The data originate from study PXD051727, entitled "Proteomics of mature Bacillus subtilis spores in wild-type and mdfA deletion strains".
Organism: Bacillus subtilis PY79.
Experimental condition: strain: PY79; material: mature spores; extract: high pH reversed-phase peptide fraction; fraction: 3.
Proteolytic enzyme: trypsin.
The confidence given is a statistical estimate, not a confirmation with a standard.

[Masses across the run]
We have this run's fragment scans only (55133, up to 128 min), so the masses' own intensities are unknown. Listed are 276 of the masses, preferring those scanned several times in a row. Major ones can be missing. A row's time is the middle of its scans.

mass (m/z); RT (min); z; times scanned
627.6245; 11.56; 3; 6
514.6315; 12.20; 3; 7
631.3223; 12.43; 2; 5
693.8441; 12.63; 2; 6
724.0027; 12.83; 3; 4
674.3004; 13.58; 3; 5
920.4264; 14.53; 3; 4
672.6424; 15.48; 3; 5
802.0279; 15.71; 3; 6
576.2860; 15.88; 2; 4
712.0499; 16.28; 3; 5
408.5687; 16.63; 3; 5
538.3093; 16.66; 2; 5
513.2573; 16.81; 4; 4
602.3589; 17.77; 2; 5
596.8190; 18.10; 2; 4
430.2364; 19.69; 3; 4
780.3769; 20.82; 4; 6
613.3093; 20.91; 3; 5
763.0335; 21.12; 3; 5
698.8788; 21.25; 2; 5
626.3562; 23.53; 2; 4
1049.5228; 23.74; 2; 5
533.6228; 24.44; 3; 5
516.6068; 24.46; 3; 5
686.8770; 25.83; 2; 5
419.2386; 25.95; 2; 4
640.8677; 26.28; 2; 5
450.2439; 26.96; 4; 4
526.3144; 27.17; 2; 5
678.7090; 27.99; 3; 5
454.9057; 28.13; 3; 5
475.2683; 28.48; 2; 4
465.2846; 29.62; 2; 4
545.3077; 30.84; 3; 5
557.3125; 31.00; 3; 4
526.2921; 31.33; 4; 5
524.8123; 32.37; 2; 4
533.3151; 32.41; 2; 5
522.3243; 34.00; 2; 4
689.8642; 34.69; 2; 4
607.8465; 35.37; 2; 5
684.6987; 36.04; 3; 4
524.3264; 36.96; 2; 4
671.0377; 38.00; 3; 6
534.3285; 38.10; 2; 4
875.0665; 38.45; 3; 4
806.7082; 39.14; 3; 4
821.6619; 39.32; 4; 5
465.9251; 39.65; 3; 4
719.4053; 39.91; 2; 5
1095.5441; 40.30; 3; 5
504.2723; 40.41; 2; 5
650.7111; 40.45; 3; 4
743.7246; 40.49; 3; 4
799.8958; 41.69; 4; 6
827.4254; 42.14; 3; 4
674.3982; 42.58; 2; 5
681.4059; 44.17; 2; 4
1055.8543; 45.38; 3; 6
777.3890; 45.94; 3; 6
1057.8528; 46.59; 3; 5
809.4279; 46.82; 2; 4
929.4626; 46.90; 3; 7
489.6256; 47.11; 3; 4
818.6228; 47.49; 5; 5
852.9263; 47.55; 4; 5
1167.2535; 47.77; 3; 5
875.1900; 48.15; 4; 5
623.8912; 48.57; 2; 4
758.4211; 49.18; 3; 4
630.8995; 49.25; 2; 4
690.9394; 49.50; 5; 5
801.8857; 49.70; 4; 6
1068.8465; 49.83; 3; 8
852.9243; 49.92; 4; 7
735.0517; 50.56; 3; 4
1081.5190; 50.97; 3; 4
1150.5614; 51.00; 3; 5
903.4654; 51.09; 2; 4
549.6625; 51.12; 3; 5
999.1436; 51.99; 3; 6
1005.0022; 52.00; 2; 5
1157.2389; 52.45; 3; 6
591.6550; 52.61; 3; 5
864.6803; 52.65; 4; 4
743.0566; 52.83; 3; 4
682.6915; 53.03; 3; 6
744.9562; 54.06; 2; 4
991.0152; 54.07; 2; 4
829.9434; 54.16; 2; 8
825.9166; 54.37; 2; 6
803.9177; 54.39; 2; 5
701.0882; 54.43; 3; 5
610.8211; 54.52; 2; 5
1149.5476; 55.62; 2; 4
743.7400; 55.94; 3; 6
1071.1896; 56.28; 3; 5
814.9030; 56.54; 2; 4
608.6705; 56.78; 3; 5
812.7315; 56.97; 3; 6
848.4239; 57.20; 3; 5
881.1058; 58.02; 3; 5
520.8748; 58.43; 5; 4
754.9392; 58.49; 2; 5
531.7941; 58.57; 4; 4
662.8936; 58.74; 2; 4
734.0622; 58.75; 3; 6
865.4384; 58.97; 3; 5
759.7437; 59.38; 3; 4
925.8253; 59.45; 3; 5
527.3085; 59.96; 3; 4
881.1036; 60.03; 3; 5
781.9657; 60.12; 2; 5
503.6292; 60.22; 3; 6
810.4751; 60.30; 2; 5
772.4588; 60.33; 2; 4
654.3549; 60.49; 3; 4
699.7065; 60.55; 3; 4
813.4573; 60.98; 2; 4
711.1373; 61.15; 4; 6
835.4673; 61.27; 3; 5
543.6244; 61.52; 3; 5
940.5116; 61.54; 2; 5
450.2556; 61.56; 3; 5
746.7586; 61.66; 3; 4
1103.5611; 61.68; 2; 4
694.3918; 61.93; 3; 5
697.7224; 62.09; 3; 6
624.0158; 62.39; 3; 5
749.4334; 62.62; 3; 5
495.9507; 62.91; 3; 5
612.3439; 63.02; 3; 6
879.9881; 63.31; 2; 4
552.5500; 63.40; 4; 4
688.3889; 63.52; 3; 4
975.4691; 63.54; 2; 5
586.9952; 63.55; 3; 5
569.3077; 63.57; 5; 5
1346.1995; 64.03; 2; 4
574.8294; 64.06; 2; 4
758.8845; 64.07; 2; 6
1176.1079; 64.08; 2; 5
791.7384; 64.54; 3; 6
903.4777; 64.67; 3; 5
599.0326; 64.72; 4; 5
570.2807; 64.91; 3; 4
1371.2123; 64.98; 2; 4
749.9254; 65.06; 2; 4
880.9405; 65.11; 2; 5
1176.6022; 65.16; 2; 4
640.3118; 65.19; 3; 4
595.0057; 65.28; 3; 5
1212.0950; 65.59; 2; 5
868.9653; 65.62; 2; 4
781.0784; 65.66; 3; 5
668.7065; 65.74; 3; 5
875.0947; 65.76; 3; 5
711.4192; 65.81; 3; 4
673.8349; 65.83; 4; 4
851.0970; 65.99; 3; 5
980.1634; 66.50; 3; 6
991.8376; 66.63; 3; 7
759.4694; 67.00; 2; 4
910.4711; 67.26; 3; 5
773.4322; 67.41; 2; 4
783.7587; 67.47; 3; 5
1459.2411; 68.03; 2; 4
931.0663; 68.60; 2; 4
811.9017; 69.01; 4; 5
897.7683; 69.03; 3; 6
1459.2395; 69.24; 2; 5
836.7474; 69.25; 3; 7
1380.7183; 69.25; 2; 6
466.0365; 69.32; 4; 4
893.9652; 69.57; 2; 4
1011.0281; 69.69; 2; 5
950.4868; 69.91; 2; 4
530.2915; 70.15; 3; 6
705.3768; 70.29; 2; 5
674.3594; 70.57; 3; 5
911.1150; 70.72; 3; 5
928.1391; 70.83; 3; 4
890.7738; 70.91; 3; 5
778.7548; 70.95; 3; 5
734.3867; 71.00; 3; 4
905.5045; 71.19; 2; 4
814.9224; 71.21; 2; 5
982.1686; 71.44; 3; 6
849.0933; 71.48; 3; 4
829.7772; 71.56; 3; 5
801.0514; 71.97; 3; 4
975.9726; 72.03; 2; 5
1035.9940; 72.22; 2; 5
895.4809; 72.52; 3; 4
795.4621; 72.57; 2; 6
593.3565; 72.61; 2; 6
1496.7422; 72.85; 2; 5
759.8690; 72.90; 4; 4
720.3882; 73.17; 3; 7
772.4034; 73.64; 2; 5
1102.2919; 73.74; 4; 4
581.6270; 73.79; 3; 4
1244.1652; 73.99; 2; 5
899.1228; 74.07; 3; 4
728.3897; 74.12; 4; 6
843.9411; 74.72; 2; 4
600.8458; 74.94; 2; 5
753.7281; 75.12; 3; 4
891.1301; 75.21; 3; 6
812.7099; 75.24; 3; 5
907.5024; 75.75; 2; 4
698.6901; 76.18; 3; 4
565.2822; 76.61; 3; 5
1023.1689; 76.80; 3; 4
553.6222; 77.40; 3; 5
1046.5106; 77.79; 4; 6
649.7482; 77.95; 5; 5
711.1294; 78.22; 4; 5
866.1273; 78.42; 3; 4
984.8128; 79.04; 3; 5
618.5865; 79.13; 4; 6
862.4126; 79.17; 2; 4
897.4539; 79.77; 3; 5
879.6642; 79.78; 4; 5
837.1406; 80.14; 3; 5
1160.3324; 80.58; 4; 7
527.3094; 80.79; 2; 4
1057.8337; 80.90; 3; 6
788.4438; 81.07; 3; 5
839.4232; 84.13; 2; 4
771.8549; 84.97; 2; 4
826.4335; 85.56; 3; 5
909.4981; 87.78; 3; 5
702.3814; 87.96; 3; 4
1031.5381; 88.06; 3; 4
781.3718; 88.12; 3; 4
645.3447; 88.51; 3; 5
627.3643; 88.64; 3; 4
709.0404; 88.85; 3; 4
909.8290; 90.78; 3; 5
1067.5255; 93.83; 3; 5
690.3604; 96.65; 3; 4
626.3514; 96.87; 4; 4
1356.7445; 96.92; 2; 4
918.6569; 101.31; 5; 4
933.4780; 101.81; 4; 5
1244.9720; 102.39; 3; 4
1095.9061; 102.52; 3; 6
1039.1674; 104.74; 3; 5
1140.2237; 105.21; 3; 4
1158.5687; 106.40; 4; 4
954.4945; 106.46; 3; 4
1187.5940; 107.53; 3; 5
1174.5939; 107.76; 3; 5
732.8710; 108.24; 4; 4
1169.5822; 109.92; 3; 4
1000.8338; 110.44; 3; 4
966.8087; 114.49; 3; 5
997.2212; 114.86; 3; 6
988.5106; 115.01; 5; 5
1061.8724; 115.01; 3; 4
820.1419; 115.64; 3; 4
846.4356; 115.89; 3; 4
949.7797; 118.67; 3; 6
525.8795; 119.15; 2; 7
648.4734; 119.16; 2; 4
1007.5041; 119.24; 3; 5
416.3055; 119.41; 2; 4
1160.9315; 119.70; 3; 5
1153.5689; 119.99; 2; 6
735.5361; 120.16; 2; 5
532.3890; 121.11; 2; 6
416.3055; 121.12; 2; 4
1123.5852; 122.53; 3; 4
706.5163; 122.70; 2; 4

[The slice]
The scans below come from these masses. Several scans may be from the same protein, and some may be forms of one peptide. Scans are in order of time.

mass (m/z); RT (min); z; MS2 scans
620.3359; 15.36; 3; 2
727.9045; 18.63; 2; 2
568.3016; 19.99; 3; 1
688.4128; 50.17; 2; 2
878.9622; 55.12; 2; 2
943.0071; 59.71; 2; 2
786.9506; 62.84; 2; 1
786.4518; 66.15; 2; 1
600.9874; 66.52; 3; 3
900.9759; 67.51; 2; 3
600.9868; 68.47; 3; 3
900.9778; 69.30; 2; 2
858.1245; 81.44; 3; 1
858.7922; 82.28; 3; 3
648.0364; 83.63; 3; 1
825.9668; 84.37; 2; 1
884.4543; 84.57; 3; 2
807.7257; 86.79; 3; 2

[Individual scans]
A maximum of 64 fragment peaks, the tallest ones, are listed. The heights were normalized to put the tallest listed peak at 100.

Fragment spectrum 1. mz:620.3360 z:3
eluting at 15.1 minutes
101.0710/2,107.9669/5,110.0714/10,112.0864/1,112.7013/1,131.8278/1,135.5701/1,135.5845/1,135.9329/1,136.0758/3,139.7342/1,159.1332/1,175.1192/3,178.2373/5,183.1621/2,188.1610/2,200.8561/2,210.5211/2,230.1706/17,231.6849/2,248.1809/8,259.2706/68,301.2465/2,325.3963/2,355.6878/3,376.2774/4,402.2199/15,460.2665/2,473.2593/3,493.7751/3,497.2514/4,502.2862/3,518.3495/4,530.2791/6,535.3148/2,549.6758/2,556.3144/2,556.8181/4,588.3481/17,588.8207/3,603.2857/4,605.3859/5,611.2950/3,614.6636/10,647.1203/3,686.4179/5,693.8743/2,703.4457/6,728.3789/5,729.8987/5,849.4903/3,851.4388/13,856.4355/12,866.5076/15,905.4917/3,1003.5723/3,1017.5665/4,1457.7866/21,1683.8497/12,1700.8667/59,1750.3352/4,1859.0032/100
Possible peptides:
1. (+229.16)-GDAGPTQHYGGGK(+229.16)R: 0.99
From: Uncharacterized protein YuzL (yuzL, C0H3R0)
Explained peaks: immonium Q = 101.07, immonium H = 110.07, immonium R-NH3 = 112.09, immonium Y = 136.08, y1+ = 175.12, tag ion = 230.17, b2+ = 402.22, b3+ = 473.26, y7-NH3++ = 493.78, b8++ = 497.25, y7++ = 502.29, b4+ = 530.28, precursor-NH3+++ = 614.66, y5-NH3+ = 686.42, y11++ = 693.87, y5+ = 703.45, b6+ = 728.38, y6-NH3+ = 849.49, b7+ = 856.44, y6+ = 866.51, y7+ = 1003.57, y12+ = 1457.79, precursor+ = 1859.00

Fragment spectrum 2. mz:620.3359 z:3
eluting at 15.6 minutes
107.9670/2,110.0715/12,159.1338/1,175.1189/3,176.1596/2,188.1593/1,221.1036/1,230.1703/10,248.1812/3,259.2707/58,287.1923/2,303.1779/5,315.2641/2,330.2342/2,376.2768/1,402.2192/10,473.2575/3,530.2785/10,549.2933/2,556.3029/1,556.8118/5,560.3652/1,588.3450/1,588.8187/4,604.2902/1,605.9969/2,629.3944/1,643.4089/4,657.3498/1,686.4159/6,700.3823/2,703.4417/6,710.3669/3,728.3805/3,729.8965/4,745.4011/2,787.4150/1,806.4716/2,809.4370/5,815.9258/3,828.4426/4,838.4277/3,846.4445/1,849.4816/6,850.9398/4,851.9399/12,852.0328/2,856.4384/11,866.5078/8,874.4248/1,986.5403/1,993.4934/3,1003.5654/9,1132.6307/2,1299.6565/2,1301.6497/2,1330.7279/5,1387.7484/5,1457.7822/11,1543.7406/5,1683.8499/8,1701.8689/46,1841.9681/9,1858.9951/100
Same precursor as scan 1. The peaks in common include scan 1's b4+, b6+, b7+, y1+, y5+, y6+, y7+ and y12+.
Possible peptides:
1. (+229.16)-GDAGPTQHYGGGK(+229.16)R: 0.99
From: Uncharacterized protein YuzL (yuzL, C0H3R0)
Explained peaks: immonium H = 110.07, y1+ = 175.12, tag ion = 230.17, b1+ = 287.19, b2+ = 402.22, b3+ = 473.26, b4+ = 530.28, y4-NH3+ = 629.39, y5-NH3+ = 686.42, a6+ = 700.38, y5+ = 703.44, b6-H2O+ = 710.37, b6+ = 728.38, a7+ = 828.44, b7-H2O+ = 838.43, y6-NH3+ = 849.48, b7+ = 856.44, y6+ = 866.51, y7-NH3+ = 986.54, b8+ = 993.49, y7+ = 1003.57, y12+ = 1457.78, precursor+ = 1859.00

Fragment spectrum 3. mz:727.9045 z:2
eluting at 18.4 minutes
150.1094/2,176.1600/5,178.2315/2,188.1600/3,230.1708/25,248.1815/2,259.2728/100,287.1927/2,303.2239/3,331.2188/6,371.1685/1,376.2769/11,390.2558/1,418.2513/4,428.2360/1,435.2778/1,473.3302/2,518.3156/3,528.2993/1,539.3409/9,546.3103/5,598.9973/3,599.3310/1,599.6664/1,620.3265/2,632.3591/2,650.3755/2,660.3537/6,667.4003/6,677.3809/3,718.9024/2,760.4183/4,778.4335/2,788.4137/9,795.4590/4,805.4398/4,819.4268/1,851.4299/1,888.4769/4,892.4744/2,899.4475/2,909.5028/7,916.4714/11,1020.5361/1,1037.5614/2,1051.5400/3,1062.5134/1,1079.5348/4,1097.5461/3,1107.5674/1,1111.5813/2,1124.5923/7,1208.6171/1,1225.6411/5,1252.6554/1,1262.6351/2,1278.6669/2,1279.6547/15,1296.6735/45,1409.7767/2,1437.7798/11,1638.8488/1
Possible peptides:
1. (+229.16)-TSQNQQYK(+229.16): 0.99
From: Uncharacterized protein YuzL (yuzL, C0H3R0)
Explained peaks: tag ion = 230.17, a1+ = 303.22, b1+ = 331.22, int. QNQ = 371.17, y1+ = 376.28, a2+ = 390.26, b2+ = 418.25, a3+ = 518.32, b3-H2O+ = 528.30, y2+ = 539.34, b3+ = 546.31, a4+ = 632.36, y3-NH3+ = 650.38, b4+ = 660.35, y3+ = 667.40, precursor-H2O++ = 718.90, a5+ = 760.42, y4-NH3+ = 778.43, b5+ = 788.41, y4+ = 795.46, a6+ = 888.48, y5-NH3+ = 892.47, b6-NH3+ = 899.45, y5+ = 909.50, b6+ = 916.47, y6-NH3+ = 1020.54, y6+ = 1037.56, a7+ = 1051.54, b7-NH3+ = 1062.51, b7+ = 1079.53, y7-NH3+ = 1107.57, y7+ = 1124.59

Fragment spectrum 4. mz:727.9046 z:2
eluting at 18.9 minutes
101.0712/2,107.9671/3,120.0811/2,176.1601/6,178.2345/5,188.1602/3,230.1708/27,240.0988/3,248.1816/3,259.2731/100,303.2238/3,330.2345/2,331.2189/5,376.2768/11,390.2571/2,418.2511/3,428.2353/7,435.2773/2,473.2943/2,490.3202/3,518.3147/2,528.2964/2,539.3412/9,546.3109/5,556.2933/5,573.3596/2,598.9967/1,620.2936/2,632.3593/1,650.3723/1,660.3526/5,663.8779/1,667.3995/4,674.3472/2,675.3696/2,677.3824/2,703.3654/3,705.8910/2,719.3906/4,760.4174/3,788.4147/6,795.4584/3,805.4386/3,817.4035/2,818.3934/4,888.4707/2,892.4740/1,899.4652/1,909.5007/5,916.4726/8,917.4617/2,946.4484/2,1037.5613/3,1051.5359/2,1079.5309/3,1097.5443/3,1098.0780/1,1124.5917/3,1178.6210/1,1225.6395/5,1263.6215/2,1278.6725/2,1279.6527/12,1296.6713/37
The same precursor as scan 3. Shared peaks include scan 3's b7+, y1+, y2+, y3+, y4+, y5+, y6+ and y7+.
Possible peptides:
1. (+229.16)-TSQNQQYK(+229.16): 0.99
From: Uncharacterized protein YuzL (yuzL, C0H3R0)
Explained peaks: immonium Q = 101.07, tag ion = 230.17, a1+ = 303.22, b1+ = 331.22, y1+ = 376.28, a2+ = 390.26, b2+ = 418.25, a3+ = 518.31, b3-H2O+ = 528.30, y2+ = 539.34, b3+ = 546.31, a4+ = 632.36, y3-NH3+ = 650.37, b4+ = 660.35, y3+ = 667.40, precursor-NH3++ = 719.39, a5+ = 760.42, b5+ = 788.41, y4+ = 795.46, a6+ = 888.47, y5-NH3+ = 892.47, y5+ = 909.50, b6+ = 916.47, y6+ = 1037.56, a7+ = 1051.54, b7+ = 1079.53, y7+ = 1124.59

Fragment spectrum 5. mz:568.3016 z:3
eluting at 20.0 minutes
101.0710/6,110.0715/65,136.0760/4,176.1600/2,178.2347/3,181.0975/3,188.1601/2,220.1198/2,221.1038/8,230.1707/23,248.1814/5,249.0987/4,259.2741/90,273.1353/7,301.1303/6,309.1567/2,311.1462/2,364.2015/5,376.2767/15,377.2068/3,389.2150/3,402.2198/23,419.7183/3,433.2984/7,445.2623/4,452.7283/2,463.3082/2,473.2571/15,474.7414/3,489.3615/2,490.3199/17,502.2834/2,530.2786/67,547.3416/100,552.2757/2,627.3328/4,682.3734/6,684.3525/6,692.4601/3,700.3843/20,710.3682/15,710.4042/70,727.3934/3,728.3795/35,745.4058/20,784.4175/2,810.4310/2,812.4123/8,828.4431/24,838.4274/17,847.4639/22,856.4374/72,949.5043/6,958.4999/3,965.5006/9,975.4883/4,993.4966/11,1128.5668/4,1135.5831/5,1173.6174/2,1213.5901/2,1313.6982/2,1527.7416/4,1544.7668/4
Against scan 2, the neutral mass is about 156.10 Da lighter. Shared peaks include that scan's b2+, b3+, b4+, b6+, b7+ and b8+. Moved by the same mass: that scan's y5+ to 547.34 (y4+ here), y6+ to 710.40 (y5+ here), y7+ to 847.46 (y6+ here).
Possible peptides:
1. (+229.16)-GDAGPTQHYGGGK(+229.16): 0.99
From: Uncharacterized protein YuzL (yuzL, C0H3R0)
Explained peaks: immonium Q = 101.07, immonium H = 110.07, immonium Y = 136.08, tag ion = 230.17, int. HY-CO = 273.14, int. HY = 301.13, y1+ = 376.28, b2+ = 402.22, y2+ = 433.30, a3+ = 445.26, b3+ = 473.26, y3+ = 490.32, a4+ = 502.28, b4+ = 530.28, y4+ = 547.34, b5+ = 627.33, a6+ = 700.38, b6-H2O+ = 710.37, y5+ = 710.40, b6+ = 728.38, a7+ = 828.44, b7-H2O+ = 838.43, y6+ = 847.46, b7+ = 856.44, y7-NH3+ = 958.50, a8+ = 965.50, b8-H2O+ = 975.49, b8+ = 993.50, y9+ = 1173.62, b10+ = 1213.59

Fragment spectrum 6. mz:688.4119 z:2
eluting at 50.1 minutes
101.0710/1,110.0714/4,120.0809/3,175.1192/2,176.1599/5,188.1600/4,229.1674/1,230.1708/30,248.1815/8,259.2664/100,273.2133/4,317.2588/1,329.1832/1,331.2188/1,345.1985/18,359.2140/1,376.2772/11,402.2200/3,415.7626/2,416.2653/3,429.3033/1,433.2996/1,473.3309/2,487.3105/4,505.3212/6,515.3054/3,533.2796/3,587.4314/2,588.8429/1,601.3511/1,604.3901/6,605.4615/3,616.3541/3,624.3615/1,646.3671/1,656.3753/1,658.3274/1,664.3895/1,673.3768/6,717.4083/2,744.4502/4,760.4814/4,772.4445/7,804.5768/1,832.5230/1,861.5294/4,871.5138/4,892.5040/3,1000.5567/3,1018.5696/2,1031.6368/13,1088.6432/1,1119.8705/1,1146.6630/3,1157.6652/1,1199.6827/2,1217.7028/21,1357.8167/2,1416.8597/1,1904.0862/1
Possible peptides:
1. (+229.16)-N(+0.98)GLTGVVEK(+229.16): 0.99
From: Uncharacterized protein YkvS (ykvS, O31684)
Explained peaks: tag ion = 230.17, int. GLTG = 329.18, b1+ = 345.20, y1+ = 376.28, b2+ = 402.22, a3+ = 487.31, y2+ = 505.32, b3+ = 515.31, y3+ = 604.39, b4+ = 616.35, b5+ = 673.38, a6+ = 744.45, y5+ = 760.48, b6+ = 772.44, y6+ = 861.53, b7+ = 871.51, b8+ = 1000.56, y8+ = 1031.64

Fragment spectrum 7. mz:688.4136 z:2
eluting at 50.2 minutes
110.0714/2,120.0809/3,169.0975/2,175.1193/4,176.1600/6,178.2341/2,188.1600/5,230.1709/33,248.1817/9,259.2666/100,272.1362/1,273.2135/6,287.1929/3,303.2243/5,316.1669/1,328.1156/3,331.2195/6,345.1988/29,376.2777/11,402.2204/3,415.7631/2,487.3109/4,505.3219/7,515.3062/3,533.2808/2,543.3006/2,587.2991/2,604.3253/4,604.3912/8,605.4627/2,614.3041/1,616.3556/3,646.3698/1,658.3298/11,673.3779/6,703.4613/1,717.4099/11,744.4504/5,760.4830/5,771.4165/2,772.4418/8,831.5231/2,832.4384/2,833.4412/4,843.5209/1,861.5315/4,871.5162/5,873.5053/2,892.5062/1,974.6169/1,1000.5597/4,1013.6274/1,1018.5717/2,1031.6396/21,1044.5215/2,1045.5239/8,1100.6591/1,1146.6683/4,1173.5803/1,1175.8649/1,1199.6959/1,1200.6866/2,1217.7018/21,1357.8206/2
Same precursor as scan 6 and at about the same time. The peaks in common include scan 6's b7+, b8+, y1+, y2+, y3+, y5+, y6+ and y8+.
Possible peptides:
1. (+229.16)-N(+0.98)GLTGVVEK(+229.16): 0.99
From: Uncharacterized protein YkvS (ykvS, O31684)
Explained peaks: tag ion = 230.17, b1+ = 345.20, y1+ = 376.28, b2+ = 402.22, a3+ = 487.31, y2+ = 505.32, b3+ = 515.31, y3+ = 604.39, b4+ = 616.36, b5+ = 673.38, y4+ = 703.46, a6+ = 744.45, y5+ = 760.48, b6+ = 772.44, y6-H2O+ = 843.52, y6+ = 861.53, b7+ = 871.52, y7+ = 974.62, b8+ = 1000.56, y8-H2O+ = 1013.63, y8+ = 1031.64

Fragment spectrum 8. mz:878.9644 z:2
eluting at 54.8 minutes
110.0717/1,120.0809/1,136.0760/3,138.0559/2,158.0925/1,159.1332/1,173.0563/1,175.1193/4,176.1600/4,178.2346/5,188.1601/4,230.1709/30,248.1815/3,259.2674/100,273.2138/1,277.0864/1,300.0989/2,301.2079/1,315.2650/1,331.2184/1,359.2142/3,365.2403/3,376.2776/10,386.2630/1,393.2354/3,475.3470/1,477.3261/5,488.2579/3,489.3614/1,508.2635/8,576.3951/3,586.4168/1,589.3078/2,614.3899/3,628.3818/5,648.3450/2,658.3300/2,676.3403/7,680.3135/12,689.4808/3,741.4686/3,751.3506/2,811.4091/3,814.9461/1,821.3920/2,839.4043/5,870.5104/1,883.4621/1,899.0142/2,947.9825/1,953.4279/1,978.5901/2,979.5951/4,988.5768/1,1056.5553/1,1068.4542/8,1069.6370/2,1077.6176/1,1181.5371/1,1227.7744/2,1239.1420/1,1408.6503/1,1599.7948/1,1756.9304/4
Possible peptides: not identified

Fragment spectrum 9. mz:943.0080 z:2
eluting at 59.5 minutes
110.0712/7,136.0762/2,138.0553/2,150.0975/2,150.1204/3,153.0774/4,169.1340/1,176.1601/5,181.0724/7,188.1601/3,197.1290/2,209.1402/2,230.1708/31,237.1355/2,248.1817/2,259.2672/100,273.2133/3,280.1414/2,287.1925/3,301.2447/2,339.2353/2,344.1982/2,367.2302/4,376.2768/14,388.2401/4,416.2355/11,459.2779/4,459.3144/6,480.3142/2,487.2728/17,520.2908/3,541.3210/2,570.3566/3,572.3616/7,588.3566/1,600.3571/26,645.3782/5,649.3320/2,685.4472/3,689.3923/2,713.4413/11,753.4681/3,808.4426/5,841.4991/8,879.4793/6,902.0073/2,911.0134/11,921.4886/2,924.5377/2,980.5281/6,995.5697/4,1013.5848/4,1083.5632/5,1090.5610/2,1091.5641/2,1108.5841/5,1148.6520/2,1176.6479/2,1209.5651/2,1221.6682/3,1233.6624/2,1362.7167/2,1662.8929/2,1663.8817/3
Possible peptides:
1. (+229.16)-GEALIQTAYGEM(+15.99)K(+229.16): 0.99
From: Transcription attenuation protein MtrB (mtrB, P19466)
Explained peaks: immonium Y = 136.08, tag ion = 230.17, b1+ = 287.19, y1+ = 376.28, a2+ = 388.24, b2+ = 416.24, a3+ = 459.28, y2-CH4SO+ = 459.31, b3+ = 487.27, a4+ = 572.36, y3-CH4SO+ = 588.36, b4+ = 600.36, y4-CH4SO+ = 645.38, a5+ = 685.45, b5+ = 713.44, y5-CH4SO+ = 808.44, b6+ = 841.50, y6-CH4SO+ = 879.48, precursor-CH4SO++ = 911.01, b7-H2O+ = 924.54, y7-CH4SO+ = 980.53, b8-H2O+ = 995.57, b8+ = 1013.58, y8-CH4SO+ = 1108.58, a9+ = 1148.65, b9+ = 1176.65, y9-CH4SO+ = 1221.67, b10+ = 1233.66, b11+ = 1362.72

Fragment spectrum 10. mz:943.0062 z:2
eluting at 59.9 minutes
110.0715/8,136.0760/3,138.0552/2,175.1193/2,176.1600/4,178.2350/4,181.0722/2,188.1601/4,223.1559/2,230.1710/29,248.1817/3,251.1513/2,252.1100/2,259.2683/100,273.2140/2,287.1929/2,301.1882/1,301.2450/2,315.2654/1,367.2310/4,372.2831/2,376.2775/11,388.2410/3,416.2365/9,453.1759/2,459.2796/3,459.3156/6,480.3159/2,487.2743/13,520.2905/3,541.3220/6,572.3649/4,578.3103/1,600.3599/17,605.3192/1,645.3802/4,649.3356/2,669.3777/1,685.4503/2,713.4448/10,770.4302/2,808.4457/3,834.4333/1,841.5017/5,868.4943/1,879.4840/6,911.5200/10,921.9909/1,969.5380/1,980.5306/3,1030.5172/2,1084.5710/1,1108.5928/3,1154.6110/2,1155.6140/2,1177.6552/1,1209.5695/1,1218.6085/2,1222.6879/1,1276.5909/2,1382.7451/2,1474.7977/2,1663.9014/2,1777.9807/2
Same precursor as scan 9 and at about the same time. The peaks in common include that scan's b1+, b2+, b3+, b4+, b5+, b6+ and y1+.
Possible peptides:
1. (+229.16)-GEALIQTAYGEM(+15.99)K(+229.16): 0.90
From: Transcription attenuation protein MtrB (mtrB, P19466)
Explained peaks: immonium Y = 136.08, tag ion = 230.17, b1+ = 287.19, y1+ = 376.28, a2+ = 388.24, b2+ = 416.24, a3+ = 459.28, y2-CH4SO+ = 459.32, b3+ = 487.27, a4+ = 572.36, b4+ = 600.36, y4-CH4SO+ = 645.38, a5+ = 685.45, b5+ = 713.44, y5-CH4SO+ = 808.45, b6+ = 841.50, y6-CH4SO+ = 879.48, y7-CH4SO+ = 980.53, y8-CH4SO+ = 1108.59

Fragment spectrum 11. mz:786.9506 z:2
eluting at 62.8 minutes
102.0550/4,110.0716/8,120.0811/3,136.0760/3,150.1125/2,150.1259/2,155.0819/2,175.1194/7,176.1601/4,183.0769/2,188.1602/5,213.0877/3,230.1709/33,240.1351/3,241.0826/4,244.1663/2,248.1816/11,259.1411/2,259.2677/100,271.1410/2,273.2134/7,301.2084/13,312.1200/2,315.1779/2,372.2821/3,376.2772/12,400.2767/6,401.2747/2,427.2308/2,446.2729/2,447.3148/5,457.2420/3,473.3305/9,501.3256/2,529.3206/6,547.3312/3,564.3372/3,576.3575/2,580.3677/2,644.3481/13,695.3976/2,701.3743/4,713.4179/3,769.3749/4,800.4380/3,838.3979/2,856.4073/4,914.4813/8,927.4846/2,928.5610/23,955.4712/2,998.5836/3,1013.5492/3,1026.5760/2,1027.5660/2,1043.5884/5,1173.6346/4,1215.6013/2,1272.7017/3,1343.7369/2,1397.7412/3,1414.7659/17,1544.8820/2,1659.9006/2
Possible peptides:
1. (+229.16)-AVEDGVNVIGLTR as its M+1 isotope: 0.99
From: Transcription attenuation protein MtrB (mtrB, P19466)
Explained peaks: immonium E = 102.06, y1+ = 175.12, tag ion = 230.17, y2-NH3+ = 259.14, int. GVN = 271.14, a1+ = 273.21, b1+ = 301.21, a2+ = 372.28, b2+ = 400.28, y4+ = 446.27, a3+ = 501.33, b3+ = 529.32, b4+ = 644.35, b5+ = 701.37, b6+ = 800.44, b7+ = 914.48, y9+ = 928.56, b8+ = 1013.55, y10+ = 1043.59

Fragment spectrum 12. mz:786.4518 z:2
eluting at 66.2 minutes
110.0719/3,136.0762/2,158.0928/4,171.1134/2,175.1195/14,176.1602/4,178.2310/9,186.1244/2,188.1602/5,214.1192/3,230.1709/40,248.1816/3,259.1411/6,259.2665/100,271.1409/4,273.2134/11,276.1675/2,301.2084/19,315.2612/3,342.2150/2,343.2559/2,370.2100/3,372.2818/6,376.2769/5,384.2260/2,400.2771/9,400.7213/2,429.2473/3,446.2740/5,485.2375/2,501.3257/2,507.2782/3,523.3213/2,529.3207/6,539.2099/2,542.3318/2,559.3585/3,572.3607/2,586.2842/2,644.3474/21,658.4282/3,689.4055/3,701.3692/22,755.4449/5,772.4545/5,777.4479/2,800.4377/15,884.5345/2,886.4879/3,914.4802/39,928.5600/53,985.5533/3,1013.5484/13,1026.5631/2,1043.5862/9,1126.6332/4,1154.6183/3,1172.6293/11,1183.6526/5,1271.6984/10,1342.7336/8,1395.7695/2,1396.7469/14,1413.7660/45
Possible peptides:
1. (+229.16)-AVEDGVNVIGLTR: 0.99
From: Transcription attenuation protein MtrB (mtrB, P19466)
Explained peaks: y1-NH3+ = 158.09, int. IG = 171.11, y1+ = 175.12, int. VN-CO = 186.12, int. VN = 214.12, tag ion = 230.17, y2-NH3+ = 259.14, int. GVN = 271.14, a1+ = 273.21, y2+ = 276.17, b1+ = 301.21, int. GVNV = 370.21, a2+ = 372.28, int. NVIG = 384.23, b2+ = 400.28, y4-NH3+ = 429.25, y4+ = 446.27, a3+ = 501.33, b3+ = 529.32, y5-NH3+ = 542.33, y5+ = 559.36, b4+ = 644.35, y6+ = 658.43, b5+ = 701.37, y7-NH3+ = 755.44, precursor-H2O++ = 777.45, b6+ = 800.44, a7+ = 886.49, b7+ = 914.48, y9+ = 928.56, a8+ = 985.55, b8+ = 1013.55, y10-NH3+ = 1026.56, y10+ = 1043.59, b9+ = 1126.63, y11-H2O+ = 1154.62, y11+ = 1172.63, b10+ = 1183.65, y12+ = 1271.70

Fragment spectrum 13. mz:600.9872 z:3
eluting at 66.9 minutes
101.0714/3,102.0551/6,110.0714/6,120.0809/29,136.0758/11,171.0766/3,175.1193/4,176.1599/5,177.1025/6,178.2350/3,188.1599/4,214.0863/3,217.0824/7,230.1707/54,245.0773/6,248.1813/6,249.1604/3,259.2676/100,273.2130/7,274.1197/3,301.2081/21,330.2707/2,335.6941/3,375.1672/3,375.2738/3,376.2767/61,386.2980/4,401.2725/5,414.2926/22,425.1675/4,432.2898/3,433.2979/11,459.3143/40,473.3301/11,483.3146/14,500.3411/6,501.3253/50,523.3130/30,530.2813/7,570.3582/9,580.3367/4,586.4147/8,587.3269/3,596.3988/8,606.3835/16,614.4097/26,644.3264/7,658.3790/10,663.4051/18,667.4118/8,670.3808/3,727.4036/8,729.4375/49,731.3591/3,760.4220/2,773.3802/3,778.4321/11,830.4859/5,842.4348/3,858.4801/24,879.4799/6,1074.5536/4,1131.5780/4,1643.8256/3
Possible peptides:
1. (+229.16)-ALSLN(+0.98)ETDGFM(+15.99)K(+229.16): 0.99
From: Dihydrolipoyl dehydrogenase (pdhD, P21880)
Explained peaks: immonium E = 102.06, immonium F = 120.08, int. TD = 217.08, tag ion = 230.17, int. N(+0.98)E = 245.08, a1+ = 273.21, b1+ = 301.21, y3++ = 335.69, y1+ = 376.28, a2+ = 386.30, b2+ = 414.29, y2-CH4SO+ = 459.31, a3+ = 473.33, b3-H2O+ = 483.31, b3+ = 501.33, y2+ = 523.31, a4+ = 586.41, b4-H2O+ = 596.40, y3-CH4SO+ = 606.38, b4+ = 614.41, y4-CH4SO+ = 663.41, y3+ = 670.38, y4+ = 727.40, b5+ = 729.44, y5-CH4SO+ = 778.43, a6+ = 830.49, y5+ = 842.43, b6+ = 858.48, y6-CH4SO+ = 879.48, b8+ = 1074.55, b9+ = 1131.58

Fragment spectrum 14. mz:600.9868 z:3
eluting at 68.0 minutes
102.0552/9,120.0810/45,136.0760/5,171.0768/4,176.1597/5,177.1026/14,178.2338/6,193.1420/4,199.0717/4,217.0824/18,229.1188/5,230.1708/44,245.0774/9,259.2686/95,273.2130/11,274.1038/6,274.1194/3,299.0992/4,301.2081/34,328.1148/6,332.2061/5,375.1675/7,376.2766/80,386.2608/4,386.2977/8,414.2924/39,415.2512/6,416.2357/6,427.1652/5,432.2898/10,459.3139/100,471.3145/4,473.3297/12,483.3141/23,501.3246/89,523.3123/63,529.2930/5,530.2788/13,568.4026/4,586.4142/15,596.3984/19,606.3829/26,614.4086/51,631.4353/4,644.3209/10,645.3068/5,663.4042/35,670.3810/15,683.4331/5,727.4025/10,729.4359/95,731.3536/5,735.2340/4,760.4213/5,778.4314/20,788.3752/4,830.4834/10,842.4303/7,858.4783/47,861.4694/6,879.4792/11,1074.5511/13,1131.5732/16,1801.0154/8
Same precursor as scan 13. Recurring here: that scan's b6+, b8+, b9+, y1+, y2+, y3+, y4+ and y5+.
Possible peptides:
1. (+229.16)-ALSLN(+0.98)ETDGFM(+15.99)K(+229.16): 0.99
From: Dihydrolipoyl dehydrogenase (pdhD, P21880)
Explained peaks: immonium E = 102.06, immonium F = 120.08, int. TD-H2O = 199.07, int. TD = 217.08, int. LN(+0.98) = 229.12, tag ion = 230.17, int. N(+0.98)E = 245.08, a1+ = 273.21, int. TDG = 274.10, b1+ = 301.21, y1+ = 376.28, a2+ = 386.30, b2+ = 414.29, y2-CH4SO+ = 459.31, a3+ = 473.33, b3-H2O+ = 483.31, b3+ = 501.32, y2+ = 523.31, a4+ = 586.41, b4-H2O+ = 596.40, y3-CH4SO+ = 606.38, b4+ = 614.41, y4-CH4SO+ = 663.40, y3+ = 670.38, y4+ = 727.40, b5+ = 729.44, y5-CH4SO+ = 778.43, a6+ = 830.48, y5+ = 842.43, b6+ = 858.48, y6-CH4SO+ = 879.48, b8+ = 1074.55, b9+ = 1131.57

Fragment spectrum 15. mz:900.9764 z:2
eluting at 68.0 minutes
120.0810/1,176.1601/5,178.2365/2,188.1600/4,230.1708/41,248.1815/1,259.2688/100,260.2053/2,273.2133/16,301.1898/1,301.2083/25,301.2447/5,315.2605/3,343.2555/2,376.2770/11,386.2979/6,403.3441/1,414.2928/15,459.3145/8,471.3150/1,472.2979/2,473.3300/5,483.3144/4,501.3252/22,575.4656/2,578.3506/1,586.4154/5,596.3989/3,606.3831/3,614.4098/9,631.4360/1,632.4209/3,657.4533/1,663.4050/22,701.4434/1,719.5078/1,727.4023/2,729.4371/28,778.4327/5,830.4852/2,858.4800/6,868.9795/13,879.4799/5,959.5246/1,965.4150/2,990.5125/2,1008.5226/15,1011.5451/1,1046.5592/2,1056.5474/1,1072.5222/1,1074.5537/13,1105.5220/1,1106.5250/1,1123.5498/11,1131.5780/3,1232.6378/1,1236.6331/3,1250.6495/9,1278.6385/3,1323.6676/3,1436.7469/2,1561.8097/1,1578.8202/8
The same neutral mass as scan 14, at another charge and at about the same time. Recurring here: that scan's b3+, b4+, b5+, b6+, b8+, b9+, y1+ and y4+.
Possible peptides:
1. (+229.16)-ALSLN(+0.98)ETDGFM(+15.99)K(+229.16): 0.99
From: Dihydrolipoyl dehydrogenase (pdhD, P21880)
Explained peaks: immonium F = 120.08, tag ion = 230.17, a1+ = 273.21, b1+ = 301.21, y1+ = 376.28, a2+ = 386.30, b2+ = 414.29, y2-CH4SO+ = 459.31, a3+ = 473.33, b3-H2O+ = 483.31, b3+ = 501.33, a4+ = 586.42, b4-H2O+ = 596.40, y3-CH4SO+ = 606.38, b4+ = 614.41, y4-CH4SO+ = 663.41, a5+ = 701.44, y4+ = 727.40, b5+ = 729.44, y5-CH4SO+ = 778.43, a6+ = 830.49, b6+ = 858.48, precursor-CH4SO++ = 868.98, y6-CH4SO+ = 879.48, b7+ = 959.52, y7-CH4SO+ = 1008.52, a8+ = 1046.56, b8-H2O+ = 1056.55, y7+ = 1072.52, b8+ = 1074.55, y8-CH4SO+ = 1123.55, b9+ = 1131.58, y9-CH4SO+ = 1236.63, a10+ = 1250.65, b10+ = 1278.64, y10-CH4SO+ = 1323.67, y11-CH4SO+ = 1436.75

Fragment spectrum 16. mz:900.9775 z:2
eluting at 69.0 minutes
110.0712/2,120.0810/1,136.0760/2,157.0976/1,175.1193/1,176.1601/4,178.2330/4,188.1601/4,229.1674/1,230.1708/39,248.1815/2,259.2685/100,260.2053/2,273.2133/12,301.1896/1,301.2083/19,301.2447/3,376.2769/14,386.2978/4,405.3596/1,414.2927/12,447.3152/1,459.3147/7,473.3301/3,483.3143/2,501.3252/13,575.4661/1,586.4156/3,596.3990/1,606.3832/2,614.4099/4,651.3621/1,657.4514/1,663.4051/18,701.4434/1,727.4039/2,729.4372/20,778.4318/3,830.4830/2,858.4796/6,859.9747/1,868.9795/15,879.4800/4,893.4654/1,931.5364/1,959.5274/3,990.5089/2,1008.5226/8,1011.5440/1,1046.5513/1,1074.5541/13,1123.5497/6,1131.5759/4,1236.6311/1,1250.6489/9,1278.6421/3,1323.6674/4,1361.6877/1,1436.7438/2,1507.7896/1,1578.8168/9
The same neutral mass as scan 13, in a different charge state, but 2 min later. The peaks in common include scan 13's b3+, b4+, b5+, b6+, b8+, b9+, y1+ and y4+.
Possible peptides:
1. (+229.16)-ALSLN(+0.98)ETDGFM(+15.99)K(+229.16): 0.99
From: Dihydrolipoyl dehydrogenase (pdhD, P21880)
Explained peaks: immonium F = 120.08, tag ion = 230.17, a1+ = 273.21, b1+ = 301.21, y1+ = 376.28, a2+ = 386.30, b2+ = 414.29, y2-CH4SO+ = 459.31, a3+ = 473.33, b3-H2O+ = 483.31, b3+ = 501.33, a4+ = 586.42, b4-H2O+ = 596.40, y3-CH4SO+ = 606.38, b4+ = 614.41, y4-CH4SO+ = 663.41, a5+ = 701.44, y4+ = 727.40, b5+ = 729.44, y5-CH4SO+ = 778.43, a6+ = 830.48, b6+ = 858.48, precursor-CH4SO++ = 868.98, y6-CH4SO+ = 879.48, a7+ = 931.54, b7+ = 959.53, y7-CH4SO+ = 1008.52, b8+ = 1074.55, y8-CH4SO+ = 1123.55, b9+ = 1131.58, y9-CH4SO+ = 1236.63, a10+ = 1250.65, b10+ = 1278.64, y10-CH4SO+ = 1323.67, b11-CH4SO+ = 1361.69, y11-CH4SO+ = 1436.74

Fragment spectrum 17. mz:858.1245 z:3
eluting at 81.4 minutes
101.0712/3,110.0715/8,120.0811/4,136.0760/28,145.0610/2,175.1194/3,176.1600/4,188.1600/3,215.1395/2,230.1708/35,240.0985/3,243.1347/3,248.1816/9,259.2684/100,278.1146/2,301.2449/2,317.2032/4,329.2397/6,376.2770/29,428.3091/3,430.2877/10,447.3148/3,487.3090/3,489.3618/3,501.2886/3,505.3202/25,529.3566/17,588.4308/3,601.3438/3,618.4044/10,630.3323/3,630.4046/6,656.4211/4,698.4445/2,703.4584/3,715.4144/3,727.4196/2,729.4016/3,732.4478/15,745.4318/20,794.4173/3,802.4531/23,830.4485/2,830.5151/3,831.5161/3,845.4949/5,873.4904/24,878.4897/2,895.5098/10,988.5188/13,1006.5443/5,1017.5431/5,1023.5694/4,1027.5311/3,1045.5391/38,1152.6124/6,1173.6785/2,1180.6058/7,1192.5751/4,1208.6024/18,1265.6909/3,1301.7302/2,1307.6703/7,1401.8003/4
Possible peptides:
1. (+229.16)-SLVTDGAN(+0.98)GYVIEQYNIEK(+229.16): 0.99
From: Poly(glycerol-phosphate) alpha-glucosyltransferase (tagE, P13484)
Explained peaks: immonium Q = 101.07, immonium Y = 136.08, int. IE-CO = 215.14, tag ion = 230.17, int. IE = 243.13, int. YN = 278.11, b1+ = 317.20, y1+ = 376.28, b2+ = 430.29, y2-H2O+ = 487.31, y2+ = 505.32, b3+ = 529.36, y3+ = 618.40, b4+ = 630.40, y4-NH3+ = 715.41, b5-H2O+ = 727.42, y4+ = 732.45, b5+ = 745.43, b6+ = 802.45, a7+ = 845.49, b7+ = 873.49, y5-NH3+ = 878.49, y5+ = 895.51, b8+ = 988.52, y6-NH3+ = 1006.54, a9+ = 1017.54, y6+ = 1023.57, b9-H2O+ = 1027.53, b9+ = 1045.54, y7+ = 1152.61, a10+ = 1180.61, b10+ = 1208.60, y8+ = 1265.69, b11+ = 1307.67

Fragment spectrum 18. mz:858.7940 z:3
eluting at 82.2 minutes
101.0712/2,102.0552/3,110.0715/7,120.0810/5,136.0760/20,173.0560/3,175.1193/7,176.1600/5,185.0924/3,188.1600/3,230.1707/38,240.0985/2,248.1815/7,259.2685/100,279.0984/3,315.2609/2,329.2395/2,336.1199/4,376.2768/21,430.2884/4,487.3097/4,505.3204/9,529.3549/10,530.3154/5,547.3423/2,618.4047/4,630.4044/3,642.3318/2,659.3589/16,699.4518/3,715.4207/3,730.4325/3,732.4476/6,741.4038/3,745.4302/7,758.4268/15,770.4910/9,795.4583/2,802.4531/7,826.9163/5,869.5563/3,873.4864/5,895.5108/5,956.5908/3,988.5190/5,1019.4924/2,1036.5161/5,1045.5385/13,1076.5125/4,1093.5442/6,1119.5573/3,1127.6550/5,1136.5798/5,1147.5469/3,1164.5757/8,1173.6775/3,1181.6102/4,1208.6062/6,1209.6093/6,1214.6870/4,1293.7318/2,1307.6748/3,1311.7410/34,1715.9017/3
Possible peptides:
1. (+229.16)-SLVTDGAN(+0.98)GYVIEQYNIEK(+229.16) as its M+2 isotope: 0.90
From: Poly(glycerol-phosphate) alpha-glucosyltransferase (tagE, P13484)
Explained peaks: immonium Q = 101.07, immonium E = 102.06, immonium Y = 136.08, tag ion = 230.17, int. N(+0.98)GY = 336.12, y1+ = 376.28, b2+ = 430.29, y2-H2O+ = 487.31, y2+ = 505.32, b3+ = 529.35, y3+ = 618.40, b4+ = 630.40, y4-NH3+ = 715.42, y4+ = 732.45, b5+ = 745.43, b6+ = 802.45, b7+ = 873.49, y5+ = 895.51, b8+ = 988.52, b9+ = 1045.54, b10+ = 1208.61, b10+ 13C = 1209.61, b11+ = 1307.67

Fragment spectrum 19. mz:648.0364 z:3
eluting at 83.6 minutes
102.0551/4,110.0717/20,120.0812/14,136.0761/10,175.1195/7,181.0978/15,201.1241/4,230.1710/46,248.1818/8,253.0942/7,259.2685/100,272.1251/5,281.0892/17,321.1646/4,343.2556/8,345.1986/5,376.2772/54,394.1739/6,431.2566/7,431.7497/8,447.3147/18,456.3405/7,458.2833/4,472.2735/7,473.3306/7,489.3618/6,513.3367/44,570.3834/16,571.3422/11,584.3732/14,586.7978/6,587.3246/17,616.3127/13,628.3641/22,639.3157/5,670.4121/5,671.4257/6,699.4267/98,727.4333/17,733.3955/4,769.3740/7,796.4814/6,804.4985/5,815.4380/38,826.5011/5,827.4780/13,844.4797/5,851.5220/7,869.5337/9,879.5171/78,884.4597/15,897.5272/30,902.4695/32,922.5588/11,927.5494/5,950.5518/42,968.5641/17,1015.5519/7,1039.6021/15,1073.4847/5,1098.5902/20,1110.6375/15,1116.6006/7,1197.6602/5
Possible peptides:
1. (+229.16)-DLELDSLTVVN(+0.98)HK(+229.16): 0.99
From: Uncharacterized protein YkvS (ykvS, O31684)
Explained peaks: immonium E = 102.06, immonium H = 110.07, tag ion = 230.17, b1+ = 345.20, y1+ = 376.28, b2+ = 458.28, y2+ = 513.34, b3+ = 587.32, y3+ = 628.36, y4+ = 727.43, b5+ = 815.44, y5+ = 826.50, b6-H2O+ = 884.46, b6+ = 902.47, y6+ = 927.55, b7+ = 1015.55, b8-H2O+ = 1098.59, y8-NH3+ = 1110.64, b8+ = 1116.60, b9-H2O+ = 1197.66

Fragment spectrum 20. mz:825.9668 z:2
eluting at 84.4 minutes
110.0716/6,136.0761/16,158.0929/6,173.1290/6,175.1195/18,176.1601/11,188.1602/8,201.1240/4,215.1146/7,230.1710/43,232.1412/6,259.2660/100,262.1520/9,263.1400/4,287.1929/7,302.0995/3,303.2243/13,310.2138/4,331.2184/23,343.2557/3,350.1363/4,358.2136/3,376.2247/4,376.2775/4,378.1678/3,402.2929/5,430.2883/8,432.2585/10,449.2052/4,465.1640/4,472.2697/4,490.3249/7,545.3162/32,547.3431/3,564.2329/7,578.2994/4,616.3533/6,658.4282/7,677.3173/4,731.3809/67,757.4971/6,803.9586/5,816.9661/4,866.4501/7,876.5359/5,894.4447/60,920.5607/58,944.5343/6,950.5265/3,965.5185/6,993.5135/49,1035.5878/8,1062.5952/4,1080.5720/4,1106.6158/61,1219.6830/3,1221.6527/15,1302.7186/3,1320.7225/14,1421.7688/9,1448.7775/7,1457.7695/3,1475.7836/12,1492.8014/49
Possible peptides:
1. (+229.16)-TVDADYVLITVGR: 0.99
From: Dihydrolipoyl dehydrogenase (pdhD, P21880)
Explained peaks: immonium Y = 136.08, y1-NH3+ = 158.09, int. TV-CO = 173.13, y1+ = 175.12, int. TV = 201.12, y2-NH3+ = 215.11, tag ion = 230.17, y2+ = 232.14, int. YV = 263.14, int. DAD = 302.10, a1+ = 303.22, b1+ = 331.22, int. ADY = 350.14, int. YVL = 376.22, int. DYV = 378.17, a2+ = 402.29, b2+ = 430.29, y4+ = 432.26, int. ADYV = 449.21, int. DADY = 465.16, b3+ = 545.32, b4+ = 616.35, y6+ = 658.43, b5+ = 731.38, y7+ = 757.50, precursor-H2O++ = 816.97, a6+ = 866.45, b6+ = 894.44, y8+ = 920.56, a7+ = 965.52, b7+ = 993.51, y9+ = 1035.59, y10+ = 1106.62, b9+ = 1219.68, y11+ = 1221.65, b10-H2O+ = 1302.72, b10+ = 1320.72

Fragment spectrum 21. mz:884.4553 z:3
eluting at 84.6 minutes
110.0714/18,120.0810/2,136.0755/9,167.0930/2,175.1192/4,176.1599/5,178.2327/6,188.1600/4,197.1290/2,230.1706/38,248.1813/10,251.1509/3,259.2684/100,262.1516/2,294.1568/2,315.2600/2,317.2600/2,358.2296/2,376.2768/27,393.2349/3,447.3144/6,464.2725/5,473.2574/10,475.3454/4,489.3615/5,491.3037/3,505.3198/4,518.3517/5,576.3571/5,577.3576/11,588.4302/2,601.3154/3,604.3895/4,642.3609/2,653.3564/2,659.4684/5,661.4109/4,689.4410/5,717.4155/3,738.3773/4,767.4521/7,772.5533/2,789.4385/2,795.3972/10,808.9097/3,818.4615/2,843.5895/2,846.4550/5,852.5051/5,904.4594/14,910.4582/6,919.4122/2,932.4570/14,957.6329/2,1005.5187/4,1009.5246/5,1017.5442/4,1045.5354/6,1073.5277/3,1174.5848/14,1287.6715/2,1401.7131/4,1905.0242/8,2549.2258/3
Possible peptides:
1. (+229.16)-M(+15.99)YLQEYINDQNQVYLDK(+229.16): 0.90
From: Poly(glycerol-phosphate) alpha-glucosyltransferase (tagE, P13484)
Explained peaks: immonium Y = 136.08, tag ion = 230.17, y1+ = 376.28, y2+ = 491.30, y3+ = 604.39, b3+ = 653.36, b4-CH4SO+ = 717.42, y4+ = 767.45, b5-CH4SO+ = 846.46, b5+ = 910.46, b6-CH4SO+ = 1009.52, b6+ = 1073.53

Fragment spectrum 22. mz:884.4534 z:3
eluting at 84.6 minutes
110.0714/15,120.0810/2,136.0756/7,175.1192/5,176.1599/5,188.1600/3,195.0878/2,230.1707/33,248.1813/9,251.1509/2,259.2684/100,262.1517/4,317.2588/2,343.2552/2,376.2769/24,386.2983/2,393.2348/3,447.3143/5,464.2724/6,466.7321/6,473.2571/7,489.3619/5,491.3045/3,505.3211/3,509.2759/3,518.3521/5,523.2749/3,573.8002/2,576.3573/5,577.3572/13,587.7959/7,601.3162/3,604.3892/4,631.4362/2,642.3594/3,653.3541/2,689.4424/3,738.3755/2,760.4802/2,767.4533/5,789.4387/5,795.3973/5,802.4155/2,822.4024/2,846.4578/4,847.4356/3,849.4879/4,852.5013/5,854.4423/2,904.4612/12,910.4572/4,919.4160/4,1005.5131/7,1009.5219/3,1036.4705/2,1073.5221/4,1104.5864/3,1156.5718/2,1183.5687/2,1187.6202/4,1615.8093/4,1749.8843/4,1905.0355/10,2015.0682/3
The same precursor as scan 21 and at about the same time. The peaks in common include that scan's b3+, b5+, b6+, y1+, y2+, y3+ and y4+.
Possible peptides:
1. (+229.16)-M(+15.99)YLQEYINDQNQVYLDK(+229.16): 0.90
From: Poly(glycerol-phosphate) alpha-glucosyltransferase (tagE, P13484)
Explained peaks: immonium Y = 136.08, tag ion = 230.17, y1+ = 376.28, y2+ = 491.30, y3+ = 604.39, b3+ = 653.35, y4+ = 767.45, b5-CH4SO+ = 846.46, y5-NH3+ = 849.49, b5+ = 910.46, b6-CH4SO+ = 1009.52, b6+ = 1073.52

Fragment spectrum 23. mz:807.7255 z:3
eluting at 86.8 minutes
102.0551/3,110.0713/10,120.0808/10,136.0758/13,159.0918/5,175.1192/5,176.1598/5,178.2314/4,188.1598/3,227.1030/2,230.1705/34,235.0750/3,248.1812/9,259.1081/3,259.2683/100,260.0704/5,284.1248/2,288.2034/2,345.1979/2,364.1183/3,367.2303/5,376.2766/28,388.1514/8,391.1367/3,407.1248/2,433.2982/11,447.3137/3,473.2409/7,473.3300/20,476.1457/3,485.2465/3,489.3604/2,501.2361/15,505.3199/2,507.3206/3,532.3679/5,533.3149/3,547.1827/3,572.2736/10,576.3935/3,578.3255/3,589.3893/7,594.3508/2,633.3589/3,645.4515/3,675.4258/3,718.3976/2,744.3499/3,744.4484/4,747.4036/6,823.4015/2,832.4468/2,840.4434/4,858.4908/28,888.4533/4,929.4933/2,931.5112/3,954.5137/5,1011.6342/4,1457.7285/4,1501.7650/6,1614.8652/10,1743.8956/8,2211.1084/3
Possible peptides: unassigned

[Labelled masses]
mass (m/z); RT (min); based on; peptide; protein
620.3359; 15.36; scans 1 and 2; (+229.16)-GDAGPTQHYGGGK(+229.16)R; yuzL
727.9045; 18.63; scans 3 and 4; (+229.16)-TSQNQQYK(+229.16); yuzL
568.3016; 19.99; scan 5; (+229.16)-GDAGPTQHYGGGK(+229.16); yuzL
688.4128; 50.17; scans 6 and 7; (+229.16)-N(+0.98)GLTGVVEK(+229.16); ykvS
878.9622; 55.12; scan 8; not assigned; -
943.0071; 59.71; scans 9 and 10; (+229.16)-GEALIQTAYGEM(+15.99)K(+229.16); mtrB
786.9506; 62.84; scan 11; (+229.16)-AVEDGVNVIGLTR as its M+1 isotope; mtrB
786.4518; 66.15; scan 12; (+229.16)-AVEDGVNVIGLTR; mtrB
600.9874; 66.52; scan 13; (+229.16)-ALSLN(+0.98)ETDGFM(+15.99)K(+229.16); pdhD
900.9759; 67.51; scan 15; (+229.16)-ALSLN(+0.98)ETDGFM(+15.99)K(+229.16); pdhD
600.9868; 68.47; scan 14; (+229.16)-ALSLN(+0.98)ETDGFM(+15.99)K(+229.16); pdhD
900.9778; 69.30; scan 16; (+229.16)-ALSLN(+0.98)ETDGFM(+15.99)K(+229.16); pdhD
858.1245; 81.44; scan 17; (+229.16)-SLVTDGAN(+0.98)GYVIEQYNIEK(+229.16); tagE
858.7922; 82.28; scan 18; (+229.16)-SLVTDGAN(+0.98)GYVIEQYNIEK(+229.16) as its M+2 isotope; tagE
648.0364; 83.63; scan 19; (+229.16)-DLELDSLTVVN(+0.98)HK(+229.16); ykvS
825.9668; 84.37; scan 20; (+229.16)-TVDADYVLITVGR; pdhD
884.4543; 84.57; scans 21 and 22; (+229.16)-M(+15.99)YLQEYINDQNQVYLDK(+229.16); tagE
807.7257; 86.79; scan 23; not assigned; -

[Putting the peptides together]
- Scans 1, 2, 3, 4 and 5: 3 peptides of Uncharacterized protein YuzL (yuzL, C0H3R0). These scans cover residues 20-41 of its 48 residues.
- Scans 6, 7 and 19: 2 peptides of Uncharacterized protein YkvS (ykvS, O31684). These scans cover residues 14-22 and 40-52 of its 61 residues.
- Scans 9, 10, 11 and 12: 2 peptides of Transcription attenuation protein MtrB (mtrB, P19466). These scans cover residues 14-26 and 59-71 of its 75 residues.
- Scans 13, 14, 15, 16 and 20: 2 peptides of Dihydrolipoyl dehydrogenase (pdhD, P21880). These scans cover residues 263-275 and 389-400 of its 470 residues.
- Scans 17, 18, 21 and 22: 2 peptides of Poly(glycerol-phosphate) alpha-glucosyltransferase (tagE, P13484). These scans cover residues 182-198 and 459-477 of its 673 residues.